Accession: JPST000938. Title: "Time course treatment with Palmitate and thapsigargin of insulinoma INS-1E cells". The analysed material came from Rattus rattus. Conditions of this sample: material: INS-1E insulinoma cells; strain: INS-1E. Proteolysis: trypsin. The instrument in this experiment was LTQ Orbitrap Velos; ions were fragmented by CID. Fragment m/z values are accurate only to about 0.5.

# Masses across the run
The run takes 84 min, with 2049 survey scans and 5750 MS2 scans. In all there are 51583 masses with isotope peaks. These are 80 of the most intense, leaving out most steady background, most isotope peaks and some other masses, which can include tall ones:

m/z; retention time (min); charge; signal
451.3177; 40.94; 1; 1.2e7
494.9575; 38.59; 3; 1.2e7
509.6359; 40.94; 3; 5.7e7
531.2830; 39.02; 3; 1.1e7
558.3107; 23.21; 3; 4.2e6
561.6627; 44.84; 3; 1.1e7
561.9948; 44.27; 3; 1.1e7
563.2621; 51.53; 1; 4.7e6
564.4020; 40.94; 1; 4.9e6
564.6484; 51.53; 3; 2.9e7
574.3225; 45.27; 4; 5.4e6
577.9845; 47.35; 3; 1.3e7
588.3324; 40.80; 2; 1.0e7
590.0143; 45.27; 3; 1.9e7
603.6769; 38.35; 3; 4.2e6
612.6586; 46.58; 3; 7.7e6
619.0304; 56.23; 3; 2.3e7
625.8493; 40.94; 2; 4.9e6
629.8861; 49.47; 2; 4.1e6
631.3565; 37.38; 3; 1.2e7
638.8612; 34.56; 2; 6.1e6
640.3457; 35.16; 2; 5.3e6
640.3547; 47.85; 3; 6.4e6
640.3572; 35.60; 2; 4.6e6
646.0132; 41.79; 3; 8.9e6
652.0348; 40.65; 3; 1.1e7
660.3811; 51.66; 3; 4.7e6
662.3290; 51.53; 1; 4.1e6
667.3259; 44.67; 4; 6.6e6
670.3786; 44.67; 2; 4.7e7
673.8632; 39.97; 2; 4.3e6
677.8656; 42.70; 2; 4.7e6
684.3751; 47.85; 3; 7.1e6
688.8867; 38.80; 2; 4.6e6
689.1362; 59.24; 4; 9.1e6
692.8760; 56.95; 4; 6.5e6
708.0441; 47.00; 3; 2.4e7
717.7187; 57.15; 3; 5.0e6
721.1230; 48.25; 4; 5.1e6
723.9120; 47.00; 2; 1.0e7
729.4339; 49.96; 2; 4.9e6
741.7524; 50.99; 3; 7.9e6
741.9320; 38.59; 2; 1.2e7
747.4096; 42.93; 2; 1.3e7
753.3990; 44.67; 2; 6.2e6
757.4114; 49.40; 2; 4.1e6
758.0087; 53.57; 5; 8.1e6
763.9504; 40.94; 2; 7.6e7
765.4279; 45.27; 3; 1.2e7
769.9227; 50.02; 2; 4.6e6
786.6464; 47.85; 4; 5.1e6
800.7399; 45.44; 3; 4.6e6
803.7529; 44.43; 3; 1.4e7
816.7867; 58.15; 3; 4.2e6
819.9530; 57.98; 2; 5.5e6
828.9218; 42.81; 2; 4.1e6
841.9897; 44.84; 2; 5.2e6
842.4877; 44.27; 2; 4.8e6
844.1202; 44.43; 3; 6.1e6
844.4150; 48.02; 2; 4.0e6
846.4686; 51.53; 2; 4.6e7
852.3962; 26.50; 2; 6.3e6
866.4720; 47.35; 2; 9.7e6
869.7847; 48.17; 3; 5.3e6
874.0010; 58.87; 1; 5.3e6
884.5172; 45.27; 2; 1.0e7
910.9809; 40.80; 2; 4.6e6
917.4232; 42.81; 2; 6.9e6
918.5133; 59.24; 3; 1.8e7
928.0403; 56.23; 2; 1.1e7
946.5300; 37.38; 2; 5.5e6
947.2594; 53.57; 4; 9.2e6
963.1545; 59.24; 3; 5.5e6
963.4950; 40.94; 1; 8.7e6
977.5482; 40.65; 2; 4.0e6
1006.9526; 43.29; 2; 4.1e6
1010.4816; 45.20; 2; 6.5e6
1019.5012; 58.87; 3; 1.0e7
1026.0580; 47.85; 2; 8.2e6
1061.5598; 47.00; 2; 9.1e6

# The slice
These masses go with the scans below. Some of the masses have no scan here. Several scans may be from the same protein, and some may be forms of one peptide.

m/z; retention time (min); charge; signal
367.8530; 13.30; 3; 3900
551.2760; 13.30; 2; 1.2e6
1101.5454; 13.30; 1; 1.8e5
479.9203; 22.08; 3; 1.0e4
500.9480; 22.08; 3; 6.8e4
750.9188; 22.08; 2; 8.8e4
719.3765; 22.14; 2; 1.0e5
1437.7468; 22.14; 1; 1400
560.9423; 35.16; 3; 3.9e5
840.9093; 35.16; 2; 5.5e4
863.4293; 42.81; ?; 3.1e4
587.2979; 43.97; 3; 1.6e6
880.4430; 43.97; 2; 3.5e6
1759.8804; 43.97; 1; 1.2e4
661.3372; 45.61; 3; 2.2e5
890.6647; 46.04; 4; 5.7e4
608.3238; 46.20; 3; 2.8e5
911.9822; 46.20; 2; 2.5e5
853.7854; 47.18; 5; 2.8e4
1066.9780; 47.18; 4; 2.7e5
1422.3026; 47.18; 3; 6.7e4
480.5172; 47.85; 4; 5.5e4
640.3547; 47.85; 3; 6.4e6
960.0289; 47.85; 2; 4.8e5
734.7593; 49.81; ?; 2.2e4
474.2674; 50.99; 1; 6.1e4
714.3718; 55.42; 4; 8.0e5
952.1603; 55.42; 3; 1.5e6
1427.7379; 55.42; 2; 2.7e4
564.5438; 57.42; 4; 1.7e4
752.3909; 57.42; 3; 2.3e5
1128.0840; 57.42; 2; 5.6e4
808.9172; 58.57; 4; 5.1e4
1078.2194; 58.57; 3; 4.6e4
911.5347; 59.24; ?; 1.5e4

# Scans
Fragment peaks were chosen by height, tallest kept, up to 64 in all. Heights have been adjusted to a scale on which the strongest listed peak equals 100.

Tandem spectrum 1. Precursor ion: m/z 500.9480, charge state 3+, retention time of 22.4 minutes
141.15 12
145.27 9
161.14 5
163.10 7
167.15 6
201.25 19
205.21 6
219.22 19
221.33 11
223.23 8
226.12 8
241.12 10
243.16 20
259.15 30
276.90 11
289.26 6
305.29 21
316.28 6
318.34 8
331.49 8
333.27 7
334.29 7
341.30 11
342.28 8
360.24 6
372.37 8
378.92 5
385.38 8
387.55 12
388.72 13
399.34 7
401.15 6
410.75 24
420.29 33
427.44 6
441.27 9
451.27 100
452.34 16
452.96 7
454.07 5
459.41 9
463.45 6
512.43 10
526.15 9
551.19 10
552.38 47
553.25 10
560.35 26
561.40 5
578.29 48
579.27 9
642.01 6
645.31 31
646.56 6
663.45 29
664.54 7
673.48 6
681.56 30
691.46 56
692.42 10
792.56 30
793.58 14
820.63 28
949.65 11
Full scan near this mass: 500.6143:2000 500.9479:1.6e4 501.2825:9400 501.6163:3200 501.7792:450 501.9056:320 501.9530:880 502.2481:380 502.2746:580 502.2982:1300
Interpretation: [iTRAQ8plex]-DASLEETK[iTRAQ8plex]
Confidence: 99%
Could also be: n/a
Assignments:
451.27	y1
552.38	y2
276.90	y2 2+
681.56	y3
341.30	y3 2+
420.29	b1
578.29	b3
691.46	b4
820.63	b5
410.75	b5 2+
949.65	b6
526.15	b7 2+
560.35	b3-H2O
673.48	b4-H2O
463.45	a2
452.34	y1 iso1
553.25	y2 iso1
561.40	b3-H2O iso1
579.27	b3 iso1
692.42	b4 iso1

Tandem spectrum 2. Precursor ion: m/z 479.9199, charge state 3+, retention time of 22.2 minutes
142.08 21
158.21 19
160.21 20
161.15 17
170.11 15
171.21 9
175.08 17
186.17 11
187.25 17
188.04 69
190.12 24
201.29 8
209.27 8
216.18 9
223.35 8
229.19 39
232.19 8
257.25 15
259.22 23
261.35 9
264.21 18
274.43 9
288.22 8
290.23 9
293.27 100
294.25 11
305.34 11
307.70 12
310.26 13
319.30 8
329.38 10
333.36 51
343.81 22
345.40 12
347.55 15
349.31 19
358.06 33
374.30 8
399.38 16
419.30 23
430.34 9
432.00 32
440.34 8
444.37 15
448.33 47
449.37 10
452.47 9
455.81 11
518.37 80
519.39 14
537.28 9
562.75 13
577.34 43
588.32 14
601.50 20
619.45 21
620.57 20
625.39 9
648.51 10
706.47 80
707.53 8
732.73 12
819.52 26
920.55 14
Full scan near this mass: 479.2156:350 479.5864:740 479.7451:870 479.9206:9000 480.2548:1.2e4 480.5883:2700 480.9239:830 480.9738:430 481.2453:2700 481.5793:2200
Interpretation: [iTRAQ8plex]-NVTLEEDGTR
Confidence: 99%
Could also be: n/a
Assignments:
175.08	y1
333.36	y3
448.33	y4
577.34	y5
706.47	y6
819.52	y7
920.55	y8
419.30	b1
518.37	b2
619.45	b3
158.21	y1-NH3
259.22	y2-NH3
449.37	y4 iso1
519.39	b2 iso1
707.53	y6 iso1

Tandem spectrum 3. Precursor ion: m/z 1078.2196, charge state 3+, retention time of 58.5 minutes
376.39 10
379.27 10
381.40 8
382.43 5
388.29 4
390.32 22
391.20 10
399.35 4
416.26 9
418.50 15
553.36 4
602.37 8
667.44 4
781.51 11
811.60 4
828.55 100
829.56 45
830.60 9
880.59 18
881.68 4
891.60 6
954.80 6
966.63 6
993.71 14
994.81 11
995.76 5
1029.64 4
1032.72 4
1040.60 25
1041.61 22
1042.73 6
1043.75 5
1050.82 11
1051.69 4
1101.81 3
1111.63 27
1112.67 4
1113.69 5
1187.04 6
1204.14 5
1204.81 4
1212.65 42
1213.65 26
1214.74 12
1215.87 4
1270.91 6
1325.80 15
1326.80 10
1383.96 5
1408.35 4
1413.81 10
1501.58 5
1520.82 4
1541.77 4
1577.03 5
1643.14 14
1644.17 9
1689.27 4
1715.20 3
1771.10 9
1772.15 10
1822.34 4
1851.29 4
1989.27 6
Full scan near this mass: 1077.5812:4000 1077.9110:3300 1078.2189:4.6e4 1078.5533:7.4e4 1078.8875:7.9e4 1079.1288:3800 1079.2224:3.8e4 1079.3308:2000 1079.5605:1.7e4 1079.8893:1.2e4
Interpretation: [iTRAQ8plex]-IYAEVLGYGLSGDAGHITAPDPEGEGALR
Confidence: 99%
Could also be: n/a
Assignments:
416.26	y4
602.37	y6
828.55	y8
1040.60	y10
1111.63	y11
1212.65	y12
1325.80	y13
1408.35	y28 2+
418.50	b1
781.51	b4
880.59	b5
993.71	b6
1050.82	b7
1270.91	b9
1383.96	b10
1643.14	b13
1771.10	b15
954.80	b16 2+
399.35	y4-NH3
811.60	y8-NH3
1032.72	b7-H2O
1520.82	b28-H2O 2+
390.32	a1
829.56	y8 iso1
881.68	b5 iso1
994.81	b6 iso1
1051.69	b7 iso1
1112.67	y11 iso1
1213.65	y12 iso1
1644.17	b13 iso1
1772.15	b15 iso1

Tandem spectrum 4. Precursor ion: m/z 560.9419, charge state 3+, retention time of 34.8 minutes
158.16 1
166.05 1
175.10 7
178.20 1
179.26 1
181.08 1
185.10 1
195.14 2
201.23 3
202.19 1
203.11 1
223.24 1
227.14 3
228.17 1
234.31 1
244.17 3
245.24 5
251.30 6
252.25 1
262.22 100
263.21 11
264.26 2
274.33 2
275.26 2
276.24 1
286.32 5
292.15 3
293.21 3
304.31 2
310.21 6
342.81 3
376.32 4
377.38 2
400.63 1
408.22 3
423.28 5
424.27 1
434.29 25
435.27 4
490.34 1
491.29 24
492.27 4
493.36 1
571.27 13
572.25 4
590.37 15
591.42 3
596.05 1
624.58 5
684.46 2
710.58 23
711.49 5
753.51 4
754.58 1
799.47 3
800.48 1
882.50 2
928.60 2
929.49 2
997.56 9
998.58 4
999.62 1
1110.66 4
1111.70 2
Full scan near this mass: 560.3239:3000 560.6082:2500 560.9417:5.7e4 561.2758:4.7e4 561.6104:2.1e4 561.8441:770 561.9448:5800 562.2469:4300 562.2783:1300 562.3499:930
Interpretation: [iTRAQ8plex]-ADVYEDIHGDSR
Confidence: 99%
Could also be: n/a
Assignments:
175.10	y1
262.22	y2
434.29	y4
571.27	y5
286.32	y5 2+
342.81	y6 2+
799.47	y7
376.32	b1
491.29	b2
590.37	b3
753.51	b4
997.56	b6
1110.66	b7
624.58	b8 2+
710.58	b10 2+
244.17	y2-H2O
245.24	y2-NH3
435.27	y4 iso1
492.27	b2 iso1
572.25	y5 iso1
591.42	b3 iso1
754.58	b4 iso1
800.48	y7 iso1
998.58	b6 iso1
1111.70	b7 iso1

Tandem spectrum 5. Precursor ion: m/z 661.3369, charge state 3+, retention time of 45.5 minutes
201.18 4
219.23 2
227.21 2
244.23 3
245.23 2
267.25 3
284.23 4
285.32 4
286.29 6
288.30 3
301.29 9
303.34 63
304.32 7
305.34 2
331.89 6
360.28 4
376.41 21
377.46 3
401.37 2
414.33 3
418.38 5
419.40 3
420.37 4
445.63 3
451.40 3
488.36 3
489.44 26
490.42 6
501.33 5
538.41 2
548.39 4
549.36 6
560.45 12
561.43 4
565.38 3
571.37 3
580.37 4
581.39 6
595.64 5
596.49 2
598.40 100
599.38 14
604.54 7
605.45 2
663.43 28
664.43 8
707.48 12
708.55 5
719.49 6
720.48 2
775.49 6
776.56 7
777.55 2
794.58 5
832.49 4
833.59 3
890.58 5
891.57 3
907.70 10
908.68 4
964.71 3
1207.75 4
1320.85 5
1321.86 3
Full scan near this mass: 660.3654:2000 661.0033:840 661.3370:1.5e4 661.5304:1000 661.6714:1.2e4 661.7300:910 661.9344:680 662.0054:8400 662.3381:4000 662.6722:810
Interpretation: [iTRAQ8plex]-AIAM[Oxidation]SLGQDIPM[Oxidation]DQR
Confidence: 99%
Could also be: n/a
Assignments:
303.34	y2
418.38	y3
565.38	y4
775.49	y6
890.58	y7
376.41	b1
489.44	b2
560.45	b3
707.48	b4
794.58	b5
907.70	b6
964.71	b7
1207.75	b9
604.54	b9 2+
1320.85	b10
285.32	y2-H2O
286.29	y2-NH3
776.56	b5-H2O
377.46	b1 iso1
490.42	b2 iso1
561.43	b3 iso1
708.55	b4 iso1
777.55	b5-H2O iso1
891.57	y7 iso1
908.68	b6 iso1
1321.86	b10 iso1

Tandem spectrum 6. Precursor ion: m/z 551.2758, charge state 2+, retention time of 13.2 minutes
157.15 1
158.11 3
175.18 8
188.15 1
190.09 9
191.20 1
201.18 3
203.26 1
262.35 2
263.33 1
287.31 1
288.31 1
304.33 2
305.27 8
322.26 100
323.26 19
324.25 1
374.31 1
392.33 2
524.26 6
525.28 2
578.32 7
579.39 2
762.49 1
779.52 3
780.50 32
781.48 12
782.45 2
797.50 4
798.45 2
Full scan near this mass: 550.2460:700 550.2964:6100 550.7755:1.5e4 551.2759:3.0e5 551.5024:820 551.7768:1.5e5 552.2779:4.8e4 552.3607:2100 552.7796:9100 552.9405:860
Interpretation: [iTRAQ8plex]-SADSDFR
Confidence: 98%
Could also be: n/a
Assignments:
175.18	y1
322.26	y2
524.26	y4
392.33	b1
578.32	b3
780.50	b5
158.11	y1-NH3
305.27	y2-NH3
525.28	y4 iso1
579.39	b3 iso1
781.48	b5 iso1

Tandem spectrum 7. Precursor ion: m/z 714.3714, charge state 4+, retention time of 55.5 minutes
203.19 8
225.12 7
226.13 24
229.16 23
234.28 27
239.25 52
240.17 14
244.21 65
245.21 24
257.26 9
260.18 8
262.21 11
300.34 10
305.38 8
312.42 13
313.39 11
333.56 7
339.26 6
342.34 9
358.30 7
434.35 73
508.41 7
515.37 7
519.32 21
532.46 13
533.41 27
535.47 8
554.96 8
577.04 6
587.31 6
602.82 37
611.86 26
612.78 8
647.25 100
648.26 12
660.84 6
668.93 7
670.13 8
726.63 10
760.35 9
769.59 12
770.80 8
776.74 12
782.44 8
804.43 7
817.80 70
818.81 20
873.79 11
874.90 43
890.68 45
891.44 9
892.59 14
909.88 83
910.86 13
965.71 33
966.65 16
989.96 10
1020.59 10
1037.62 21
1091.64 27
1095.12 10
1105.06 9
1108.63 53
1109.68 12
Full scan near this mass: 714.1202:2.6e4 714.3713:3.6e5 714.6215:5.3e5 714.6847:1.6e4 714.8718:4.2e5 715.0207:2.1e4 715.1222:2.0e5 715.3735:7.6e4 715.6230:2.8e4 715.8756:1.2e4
Interpretation: [iTRAQ8plex]-EVNENFAIDLIAQQPVNEVDHR
Confidence: 99%
Could also be: n/a
Assignments:
312.42	y2
769.59	y6
965.71	y8
647.25	y11 2+
760.35	y13 2+
909.88	y16 2+
434.35	b1
533.41	b2
890.68	b5
1037.62	b6
1108.63	b7
554.96	b7 2+
668.93	b9 2+
508.41	y4-H2O
515.37	b2-H2O
1020.59	b6-NH3
817.80	y14 2+ or b12 2+
1091.64	b7-NH3 or b17-H2O 2+
966.65	y8 iso1
1109.68	b7 iso1

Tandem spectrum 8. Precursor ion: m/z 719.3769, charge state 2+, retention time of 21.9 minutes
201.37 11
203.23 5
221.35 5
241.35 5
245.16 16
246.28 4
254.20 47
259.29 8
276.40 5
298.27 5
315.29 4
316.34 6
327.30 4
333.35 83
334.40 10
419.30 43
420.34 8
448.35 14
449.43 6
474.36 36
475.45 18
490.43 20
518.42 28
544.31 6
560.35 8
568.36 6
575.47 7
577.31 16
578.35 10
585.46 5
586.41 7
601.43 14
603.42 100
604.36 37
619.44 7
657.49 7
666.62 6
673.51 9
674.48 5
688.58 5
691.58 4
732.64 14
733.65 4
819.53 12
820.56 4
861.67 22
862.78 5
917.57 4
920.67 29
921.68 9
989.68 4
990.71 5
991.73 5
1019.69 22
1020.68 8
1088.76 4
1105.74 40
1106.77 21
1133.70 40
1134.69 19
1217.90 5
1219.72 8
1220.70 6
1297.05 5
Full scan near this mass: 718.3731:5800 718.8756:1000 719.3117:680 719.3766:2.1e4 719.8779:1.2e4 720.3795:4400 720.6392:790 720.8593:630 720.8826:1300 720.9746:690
The same neutral mass as scan 2, at another charge and at about the same time. The peaks in common include scan 2's b1, b2, b3, y3, y4, y5, y7 and y8.
Interpretation: [iTRAQ8plex]-NVTLEEDGTR
Confidence: 99%
Could also be: n/a
Assignments:
276.40	y2
333.35	y3
448.35	y4
577.31	y5
819.53	y7
920.67	y8
1019.69	y9
419.30	b1
518.42	b2
619.44	b3
732.64	b4
861.67	b5
990.71	b6
1105.74	b7
259.29	y2-NH3
315.29	y3-H2O
316.34	y3-NH3
560.35	y5-NH3
688.58	y6-H2O
601.43	b3-H2O
1088.76	b7-NH3
490.43	a2
420.34	b1 iso1
449.43	y4 iso1
733.65	b4 iso1
820.56	y7 iso1
862.78	b5 iso1
921.68	y8 iso1
1020.68	y9 iso1
1106.77	b7 iso1

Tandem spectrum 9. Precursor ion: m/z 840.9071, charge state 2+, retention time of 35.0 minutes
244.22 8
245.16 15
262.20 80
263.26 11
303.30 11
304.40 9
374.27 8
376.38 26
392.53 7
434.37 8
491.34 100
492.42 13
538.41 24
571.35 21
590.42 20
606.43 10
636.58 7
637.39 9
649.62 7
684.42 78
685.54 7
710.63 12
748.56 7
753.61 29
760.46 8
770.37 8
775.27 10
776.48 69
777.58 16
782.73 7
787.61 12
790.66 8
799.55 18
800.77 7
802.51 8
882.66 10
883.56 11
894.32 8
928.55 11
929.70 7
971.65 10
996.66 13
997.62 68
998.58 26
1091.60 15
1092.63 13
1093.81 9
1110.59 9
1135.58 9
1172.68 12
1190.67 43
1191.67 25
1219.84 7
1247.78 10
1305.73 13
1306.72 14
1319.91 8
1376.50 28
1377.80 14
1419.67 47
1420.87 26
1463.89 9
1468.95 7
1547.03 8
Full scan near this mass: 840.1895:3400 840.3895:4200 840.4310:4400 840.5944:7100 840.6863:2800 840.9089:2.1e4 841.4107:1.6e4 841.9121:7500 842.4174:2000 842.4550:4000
The same neutral mass as scan 4, at another charge and at about the same time. The peaks in common include that scan's b4, b6, b7, b10 2+, y2, y4, y5 and y7.
Interpretation: [iTRAQ8plex]-ADVYEDIHGDSR
Confidence: 99%
Could also be: n/a
Assignments:
262.20	y2
434.37	y4
571.35	y5
684.42	y6
799.55	y7
928.55	y8
1091.60	y9
1190.67	y10
1305.73	y11
376.38	b1
491.34	b2
590.42	b3
753.61	b4
882.66	b5
997.62	b6
1110.59	b7
1247.78	b8
1419.67	b10
710.63	b10 2+
244.22	y2-H2O
245.16	y2-NH3
1172.68	y10-H2O
1219.84	a8
492.42	b2 iso1
685.54	y6 iso1
929.70	y8 iso1
998.58	b6 iso1
1191.67	y10 iso1
1420.87	b10 iso1

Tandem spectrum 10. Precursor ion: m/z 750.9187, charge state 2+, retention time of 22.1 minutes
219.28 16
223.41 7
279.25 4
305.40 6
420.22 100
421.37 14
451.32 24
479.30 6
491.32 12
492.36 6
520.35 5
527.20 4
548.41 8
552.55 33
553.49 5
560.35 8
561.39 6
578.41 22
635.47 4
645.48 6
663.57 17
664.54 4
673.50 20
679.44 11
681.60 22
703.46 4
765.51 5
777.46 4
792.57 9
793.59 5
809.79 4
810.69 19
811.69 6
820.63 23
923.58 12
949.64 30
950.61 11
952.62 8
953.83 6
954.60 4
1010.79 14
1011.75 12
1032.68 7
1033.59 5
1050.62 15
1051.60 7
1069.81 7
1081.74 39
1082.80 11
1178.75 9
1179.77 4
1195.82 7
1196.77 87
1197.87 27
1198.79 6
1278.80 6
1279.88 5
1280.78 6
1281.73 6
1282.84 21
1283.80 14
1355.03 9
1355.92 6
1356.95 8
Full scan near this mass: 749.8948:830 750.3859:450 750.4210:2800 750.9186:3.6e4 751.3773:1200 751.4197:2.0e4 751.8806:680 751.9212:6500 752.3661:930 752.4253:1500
The same neutral mass as scan 1, at another charge and at about the same time. Recurring here: that scan's b1, b3, b5, b6, y1, y2 and y3.
Interpretation: [iTRAQ8plex]-DASLEETK[iTRAQ8plex]
Confidence: 99%
Could also be: n/a
Assignments:
451.32	y1
552.55	y2
681.60	y3
810.69	y4
923.58	y5
1010.79	y6
1081.74	y7
420.22	b1
491.32	b2
578.41	b3
820.63	b5
949.64	b6
1050.62	b7
560.35	b3-H2O
673.50	b4-H2O
1032.68	b7-H2O
663.57	y3-H2O or a4
792.57	y4-H2O or a5
421.37	b1 iso1
553.49	y2 iso1
811.69	y4 iso1
950.61	b6 iso1
1033.59	b7-H2O iso1
1051.60	b7 iso1
1082.80	y7 iso1

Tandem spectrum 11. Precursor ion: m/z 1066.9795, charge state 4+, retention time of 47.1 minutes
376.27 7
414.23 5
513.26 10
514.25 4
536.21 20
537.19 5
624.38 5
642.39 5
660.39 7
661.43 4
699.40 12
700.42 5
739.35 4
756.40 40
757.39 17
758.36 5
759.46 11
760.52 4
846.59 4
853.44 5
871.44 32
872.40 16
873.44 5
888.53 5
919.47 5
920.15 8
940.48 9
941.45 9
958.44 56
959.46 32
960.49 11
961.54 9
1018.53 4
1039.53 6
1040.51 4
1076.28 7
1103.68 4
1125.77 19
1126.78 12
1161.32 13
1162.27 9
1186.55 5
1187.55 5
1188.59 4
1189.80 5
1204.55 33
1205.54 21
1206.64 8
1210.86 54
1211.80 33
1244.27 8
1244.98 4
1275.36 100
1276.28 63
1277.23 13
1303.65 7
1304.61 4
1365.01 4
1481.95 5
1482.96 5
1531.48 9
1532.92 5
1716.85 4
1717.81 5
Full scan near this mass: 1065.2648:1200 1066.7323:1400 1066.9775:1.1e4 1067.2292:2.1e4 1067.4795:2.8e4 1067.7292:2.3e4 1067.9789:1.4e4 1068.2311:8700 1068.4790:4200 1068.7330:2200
Interpretation: [iTRAQ8plex]-SM[Oxidation]QPGSDQNHFC[Carbamidomethyl]QPTDVAVEPSTGAVFVSDGYC[Carbamidomethyl]NSR
Confidence: 90%
Could also be: n/a
Assignments:
376.27	y3
536.21	y4
699.40	y5
756.40	y6
871.44	y7
958.44	y8
1204.55	y10
1303.65	y11
1716.85	y16
919.47	b13 2+
1018.53	b15 2+
1125.77	b17 2+
1161.32	b18 2+
1210.86	b19 2+
1275.36	b20 2+
1481.95	b25 2+
1531.48	b26 2+
739.35	y6-NH3
853.44	y7-H2O
940.48	y8-H2O
1039.53	y9-H2O
1186.55	y10-H2O
1187.55	y10-NH3
537.19	y4 iso1
700.42	y5 iso1
757.39	y6 iso1
872.40	y7 iso1
959.46	y8 iso1
1188.59	y10-NH3 iso1
1205.54	y10 iso1
1304.61	y11 iso1
1717.81	y16 iso1

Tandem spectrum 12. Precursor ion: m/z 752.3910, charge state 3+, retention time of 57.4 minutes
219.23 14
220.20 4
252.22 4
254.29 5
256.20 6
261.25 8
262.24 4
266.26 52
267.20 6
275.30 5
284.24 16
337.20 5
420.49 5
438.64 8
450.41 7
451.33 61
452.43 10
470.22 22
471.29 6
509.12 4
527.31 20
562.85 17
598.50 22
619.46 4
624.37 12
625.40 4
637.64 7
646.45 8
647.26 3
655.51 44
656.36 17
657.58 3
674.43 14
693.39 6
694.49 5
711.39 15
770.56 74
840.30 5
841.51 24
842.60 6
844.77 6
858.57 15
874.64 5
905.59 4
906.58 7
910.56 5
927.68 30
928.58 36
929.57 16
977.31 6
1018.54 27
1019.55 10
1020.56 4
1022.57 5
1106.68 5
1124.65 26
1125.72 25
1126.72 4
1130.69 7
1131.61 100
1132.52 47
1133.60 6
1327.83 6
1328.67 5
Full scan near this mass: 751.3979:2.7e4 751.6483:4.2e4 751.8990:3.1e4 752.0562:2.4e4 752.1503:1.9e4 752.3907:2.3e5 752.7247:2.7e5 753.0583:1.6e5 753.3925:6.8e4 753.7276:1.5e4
Interpretation: [iTRAQ8plex]-DGFSFC[Carbamidomethyl]IPVSADGFK[iTRAQ8plex]
Confidence: 99%
Could also be: n/a
Assignments:
451.33	y1
598.50	y2
655.51	y3
770.56	y4
841.51	y5
928.58	y6
1124.65	y8
562.85	y8 2+
619.46	y9 2+
624.37	b3
711.39	b4
858.57	b5
1018.54	b6
1131.61	b7
1327.83	b9
910.56	y6-H2O
1106.68	y8-H2O
693.39	b4-H2O
452.43	y1 iso1
625.40	b3 iso1
656.36	y3 iso1
842.60	y5 iso1
929.57	y6 iso1
1019.55	b6 iso1
1132.52	b7 iso1
1328.67	b9 iso1

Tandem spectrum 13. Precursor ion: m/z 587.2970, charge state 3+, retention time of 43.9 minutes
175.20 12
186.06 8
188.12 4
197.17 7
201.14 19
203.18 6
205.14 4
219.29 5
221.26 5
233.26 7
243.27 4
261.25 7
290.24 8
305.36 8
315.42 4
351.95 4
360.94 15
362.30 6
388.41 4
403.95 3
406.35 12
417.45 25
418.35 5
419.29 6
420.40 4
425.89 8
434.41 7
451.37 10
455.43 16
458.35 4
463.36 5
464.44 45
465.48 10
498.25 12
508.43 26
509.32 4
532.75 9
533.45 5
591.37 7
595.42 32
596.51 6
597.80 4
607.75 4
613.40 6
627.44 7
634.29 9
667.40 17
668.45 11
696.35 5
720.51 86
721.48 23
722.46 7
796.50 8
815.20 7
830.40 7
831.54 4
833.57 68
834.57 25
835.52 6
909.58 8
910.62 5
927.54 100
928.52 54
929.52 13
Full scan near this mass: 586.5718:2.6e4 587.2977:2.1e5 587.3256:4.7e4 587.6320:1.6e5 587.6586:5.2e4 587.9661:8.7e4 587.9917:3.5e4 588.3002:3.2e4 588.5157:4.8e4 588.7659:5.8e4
Interpretation: [iTRAQ8plex]-TGQEIPYTFEDR
Confidence: 99%
Could also be: n/a
Assignments:
175.20	y1
290.24	y2
419.29	y3
667.40	y5
830.40	y6
927.54	y7
464.44	y7 2+
406.35	b1
463.36	b2
591.37	b3
720.51	b4
360.94	b4 2+
833.57	b5
417.45	b5 2+
455.43	y7-H2O 2+
721.48	b4 iso1
831.54	y6 iso1
834.57	b5 iso1
928.52	y7 iso1

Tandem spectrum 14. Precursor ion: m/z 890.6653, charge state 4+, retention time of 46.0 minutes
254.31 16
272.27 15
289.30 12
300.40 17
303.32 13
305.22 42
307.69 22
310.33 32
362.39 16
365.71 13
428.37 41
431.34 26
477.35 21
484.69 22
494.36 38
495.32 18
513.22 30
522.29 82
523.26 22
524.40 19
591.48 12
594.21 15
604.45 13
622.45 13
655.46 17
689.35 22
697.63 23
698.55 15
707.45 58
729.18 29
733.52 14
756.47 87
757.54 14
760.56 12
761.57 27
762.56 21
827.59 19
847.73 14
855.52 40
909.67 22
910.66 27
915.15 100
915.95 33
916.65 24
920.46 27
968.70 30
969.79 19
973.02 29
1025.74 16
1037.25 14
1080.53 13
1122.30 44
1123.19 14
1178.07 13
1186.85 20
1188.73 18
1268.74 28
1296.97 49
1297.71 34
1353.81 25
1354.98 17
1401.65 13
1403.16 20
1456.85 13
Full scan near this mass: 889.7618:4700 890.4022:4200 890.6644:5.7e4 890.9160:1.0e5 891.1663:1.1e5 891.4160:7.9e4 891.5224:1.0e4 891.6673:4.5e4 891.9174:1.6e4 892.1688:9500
Interpretation: [iTRAQ8plex]-GC[Carbamidomethyl]PHVLGYEGLEDPC[Carbamidomethyl]DSEESDVLPGDRPR
Confidence: 99%
Could also be: n/a
Assignments:
272.27	y2
428.37	y3
909.67	y8
1456.85	y13
729.18	y13 2+
1037.25	y18 2+
1122.30	y20 2+
1186.85	y21 2+
1296.97	y23 2+
362.39	b1
522.29	b2
310.33	b3 2+
756.47	b4
855.52	b5
968.70	b6
1025.74	b7
1188.73	b8
1268.74	b20 2+
254.31	y2-H2O
494.36	a2
591.48	a3
915.15	y16 2+ or b14 2+
523.26	b2 iso1
757.54	b4 iso1
969.79	b6 iso1

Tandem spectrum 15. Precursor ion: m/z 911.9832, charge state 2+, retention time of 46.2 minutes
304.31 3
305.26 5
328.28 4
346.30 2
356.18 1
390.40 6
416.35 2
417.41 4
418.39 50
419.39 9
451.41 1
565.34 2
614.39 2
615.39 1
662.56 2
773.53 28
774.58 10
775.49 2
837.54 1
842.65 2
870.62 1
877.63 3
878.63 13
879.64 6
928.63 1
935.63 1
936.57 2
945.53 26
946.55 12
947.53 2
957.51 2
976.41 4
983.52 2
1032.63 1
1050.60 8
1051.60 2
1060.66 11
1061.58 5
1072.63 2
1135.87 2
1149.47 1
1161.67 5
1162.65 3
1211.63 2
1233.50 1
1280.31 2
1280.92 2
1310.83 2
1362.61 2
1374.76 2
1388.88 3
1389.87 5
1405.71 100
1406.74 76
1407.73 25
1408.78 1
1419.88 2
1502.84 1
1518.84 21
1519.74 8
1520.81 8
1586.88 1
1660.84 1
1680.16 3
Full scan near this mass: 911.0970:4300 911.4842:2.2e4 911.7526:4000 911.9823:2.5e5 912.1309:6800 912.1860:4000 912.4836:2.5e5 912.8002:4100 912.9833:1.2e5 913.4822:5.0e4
Interpretation: [iTRAQ8plex]-LPFTDGDTQQLQR
Confidence: 99%
Could also be: n/a
Assignments:
416.35	y3
773.53	y6
945.53	y8
1060.66	y9
1161.67	y10
1405.71	y12
418.39	b1
662.56	b3
878.63	b5
935.63	b6
1050.60	b7
1520.81	b11
1032.63	b7-H2O
1389.87	b10-H2O
1502.84	b11-H2O
390.40	a1
419.39	b1 iso1
774.58	y6 iso1
879.64	b5 iso1
946.55	y8 iso1
1051.60	b7 iso1
1061.58	y9 iso1
1162.65	y10 iso1
1406.74	y12 iso1

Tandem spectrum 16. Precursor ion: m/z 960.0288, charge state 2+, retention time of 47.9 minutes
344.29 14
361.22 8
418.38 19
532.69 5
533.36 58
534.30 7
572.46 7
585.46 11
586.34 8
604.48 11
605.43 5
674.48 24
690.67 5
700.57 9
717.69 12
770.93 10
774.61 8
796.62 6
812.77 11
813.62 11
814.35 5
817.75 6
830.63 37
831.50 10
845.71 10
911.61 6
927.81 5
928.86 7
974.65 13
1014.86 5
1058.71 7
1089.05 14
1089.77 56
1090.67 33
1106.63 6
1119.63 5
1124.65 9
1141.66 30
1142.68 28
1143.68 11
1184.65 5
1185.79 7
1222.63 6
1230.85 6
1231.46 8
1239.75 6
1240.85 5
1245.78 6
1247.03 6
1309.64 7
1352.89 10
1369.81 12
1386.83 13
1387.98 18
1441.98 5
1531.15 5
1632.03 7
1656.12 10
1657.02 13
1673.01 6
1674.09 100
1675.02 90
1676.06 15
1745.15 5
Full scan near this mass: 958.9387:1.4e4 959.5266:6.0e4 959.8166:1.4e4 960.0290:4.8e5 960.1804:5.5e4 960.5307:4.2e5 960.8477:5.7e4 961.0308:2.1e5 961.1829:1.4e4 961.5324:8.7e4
Interpretation: [iTRAQ8plex]-LDALGAEDRLTVDAR
Confidence: 99%
Could also be: n/a
Assignments:
361.22	y3
674.48	y6
830.63	y7
1386.83	y13
418.38	b1
533.36	b2
604.48	b3
717.69	b4
774.61	b5
845.71	b6
974.65	b7
1089.77	b8
1245.78	b9
1674.09	b13
1745.15	b14
344.29	y3-NH3
813.62	y7-NH3
1184.65	y11-H2O
1185.79	y11-NH3
1369.81	y13-NH3
700.57	b4-NH3
1441.98	b11-H2O
1656.12	b13-H2O
1657.02	b13-NH3
817.75	a6
534.30	b2 iso1
605.43	b3 iso1
831.50	y7 iso1
1090.67	b8 iso1
1675.02	b13 iso1

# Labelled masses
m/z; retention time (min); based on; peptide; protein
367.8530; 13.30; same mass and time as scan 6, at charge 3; [iTRAQ8plex]-SADSDFR; Ranbp2
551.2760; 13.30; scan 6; [iTRAQ8plex]-SADSDFR; Ranbp2
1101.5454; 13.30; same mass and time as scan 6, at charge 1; [iTRAQ8plex]-SADSDFR; Ranbp2
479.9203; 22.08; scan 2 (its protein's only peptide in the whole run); [iTRAQ8plex]-NVTLEEDGTR; Neurl4 (rests on one peptide)
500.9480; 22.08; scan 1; [iTRAQ8plex]-DASLEETK[iTRAQ8plex]; Huwe1
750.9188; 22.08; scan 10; [iTRAQ8plex]-DASLEETK[iTRAQ8plex]; Huwe1
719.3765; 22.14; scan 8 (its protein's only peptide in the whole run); [iTRAQ8plex]-NVTLEEDGTR; Neurl4 (rests on one peptide)
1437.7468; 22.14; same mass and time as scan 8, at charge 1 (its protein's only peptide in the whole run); [iTRAQ8plex]-NVTLEEDGTR; Neurl4 (rests on one peptide)
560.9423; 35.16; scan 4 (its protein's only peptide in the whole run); [iTRAQ8plex]-ADVYEDIHGDSR; Sugp2 (rests on one peptide)
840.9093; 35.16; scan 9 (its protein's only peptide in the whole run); [iTRAQ8plex]-ADVYEDIHGDSR; Sugp2 (rests on one peptide)
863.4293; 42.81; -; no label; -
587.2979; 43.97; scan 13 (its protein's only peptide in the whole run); [iTRAQ8plex]-TGQEIPYTFEDR; Shmt2 (rests on one peptide)
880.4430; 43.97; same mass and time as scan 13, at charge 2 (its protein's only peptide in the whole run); [iTRAQ8plex]-TGQEIPYTFEDR; Shmt2 (rests on one peptide)
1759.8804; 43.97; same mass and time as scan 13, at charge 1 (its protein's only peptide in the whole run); [iTRAQ8plex]-TGQEIPYTFEDR; Shmt2 (rests on one peptide)
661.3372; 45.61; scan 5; [iTRAQ8plex]-AIAM[Oxidation]SLGQDIPM[Oxidation]DQR; Huwe1
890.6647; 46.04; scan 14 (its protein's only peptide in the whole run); [iTRAQ8plex]-GC[Carbamidomethyl]PHVLGYEGLEDPC[Carbamidomethyl]DSEESDVLPGDRPR; Rundc1 (rests on one peptide)
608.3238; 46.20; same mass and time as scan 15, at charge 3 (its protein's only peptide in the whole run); [iTRAQ8plex]-LPFTDGDTQQLQR; Rap1gap2 (rests on one peptide)
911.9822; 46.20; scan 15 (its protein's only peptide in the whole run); [iTRAQ8plex]-LPFTDGDTQQLQR; Rap1gap2 (rests on one peptide)
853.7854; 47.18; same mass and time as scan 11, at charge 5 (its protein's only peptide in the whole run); [iTRAQ8plex]-SM[Oxidation]QPGSDQNHFC[Carbamidomethyl]QPTDVAVEPSTGAVFVSDGYC[Carbamidomethyl]NSR; Pam (rests on one peptide)
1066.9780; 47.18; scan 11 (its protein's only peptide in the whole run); [iTRAQ8plex]-SM[Oxidation]QPGSDQNHFC[Carbamidomethyl]QPTDVAVEPSTGAVFVSDGYC[Carbamidomethyl]NSR; Pam (rests on one peptide)
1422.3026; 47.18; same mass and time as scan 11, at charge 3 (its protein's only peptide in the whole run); [iTRAQ8plex]-SM[Oxidation]QPGSDQNHFC[Carbamidomethyl]QPTDVAVEPSTGAVFVSDGYC[Carbamidomethyl]NSR; Pam (rests on one peptide)
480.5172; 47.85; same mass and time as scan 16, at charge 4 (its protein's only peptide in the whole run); [iTRAQ8plex]-LDALGAEDRLTVDAR; Nudt5 (rests on one peptide)
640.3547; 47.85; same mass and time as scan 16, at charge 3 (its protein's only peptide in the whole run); [iTRAQ8plex]-LDALGAEDRLTVDAR; Nudt5 (rests on one peptide)
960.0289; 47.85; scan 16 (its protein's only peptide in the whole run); [iTRAQ8plex]-LDALGAEDRLTVDAR; Nudt5 (rests on one peptide)
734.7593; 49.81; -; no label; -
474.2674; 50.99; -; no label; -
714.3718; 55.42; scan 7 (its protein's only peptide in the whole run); [iTRAQ8plex]-EVNENFAIDLIAQQPVNEVDHR; Ndufs6 (rests on one peptide)
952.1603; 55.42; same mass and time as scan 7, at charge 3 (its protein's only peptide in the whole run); [iTRAQ8plex]-EVNENFAIDLIAQQPVNEVDHR; Ndufs6 (rests on one peptide)
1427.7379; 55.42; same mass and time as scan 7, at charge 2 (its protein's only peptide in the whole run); [iTRAQ8plex]-EVNENFAIDLIAQQPVNEVDHR; Ndufs6 (rests on one peptide)
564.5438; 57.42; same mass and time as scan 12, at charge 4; [iTRAQ8plex]-DGFSFC[Carbamidomethyl]IPVSADGFK[iTRAQ8plex]; Ranbp2
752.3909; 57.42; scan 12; [iTRAQ8plex]-DGFSFC[Carbamidomethyl]IPVSADGFK[iTRAQ8plex]; Ranbp2
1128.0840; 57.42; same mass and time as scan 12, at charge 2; [iTRAQ8plex]-DGFSFC[Carbamidomethyl]IPVSADGFK[iTRAQ8plex]; Ranbp2
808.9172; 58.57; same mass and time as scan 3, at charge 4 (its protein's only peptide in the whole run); [iTRAQ8plex]-IYAEVLGYGLSGDAGHITAPDPEGEGALR; Oxsm (rests on one peptide)
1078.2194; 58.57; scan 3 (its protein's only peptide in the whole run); [iTRAQ8plex]-IYAEVLGYGLSGDAGHITAPDPEGEGALR; Oxsm (rests on one peptide)
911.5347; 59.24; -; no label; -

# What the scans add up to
- Scans 1, 5 and 10: 2 peptides of E3 ubiquitin-protein ligase HUWE1 (Huwe1, P51593, Rattus norvegicus). These scans cover residues 1454-1468 and 1810-1817 of its 4454 residues.
- Scans 6 and 12: 2 peptides of E3 SUMO-protein ligase RanBP2 (Ranbp2, A0A8I5YC36, Rattus norvegicus). These scans cover residues 1461-1467 and 1761-1775 of its 3114 residues.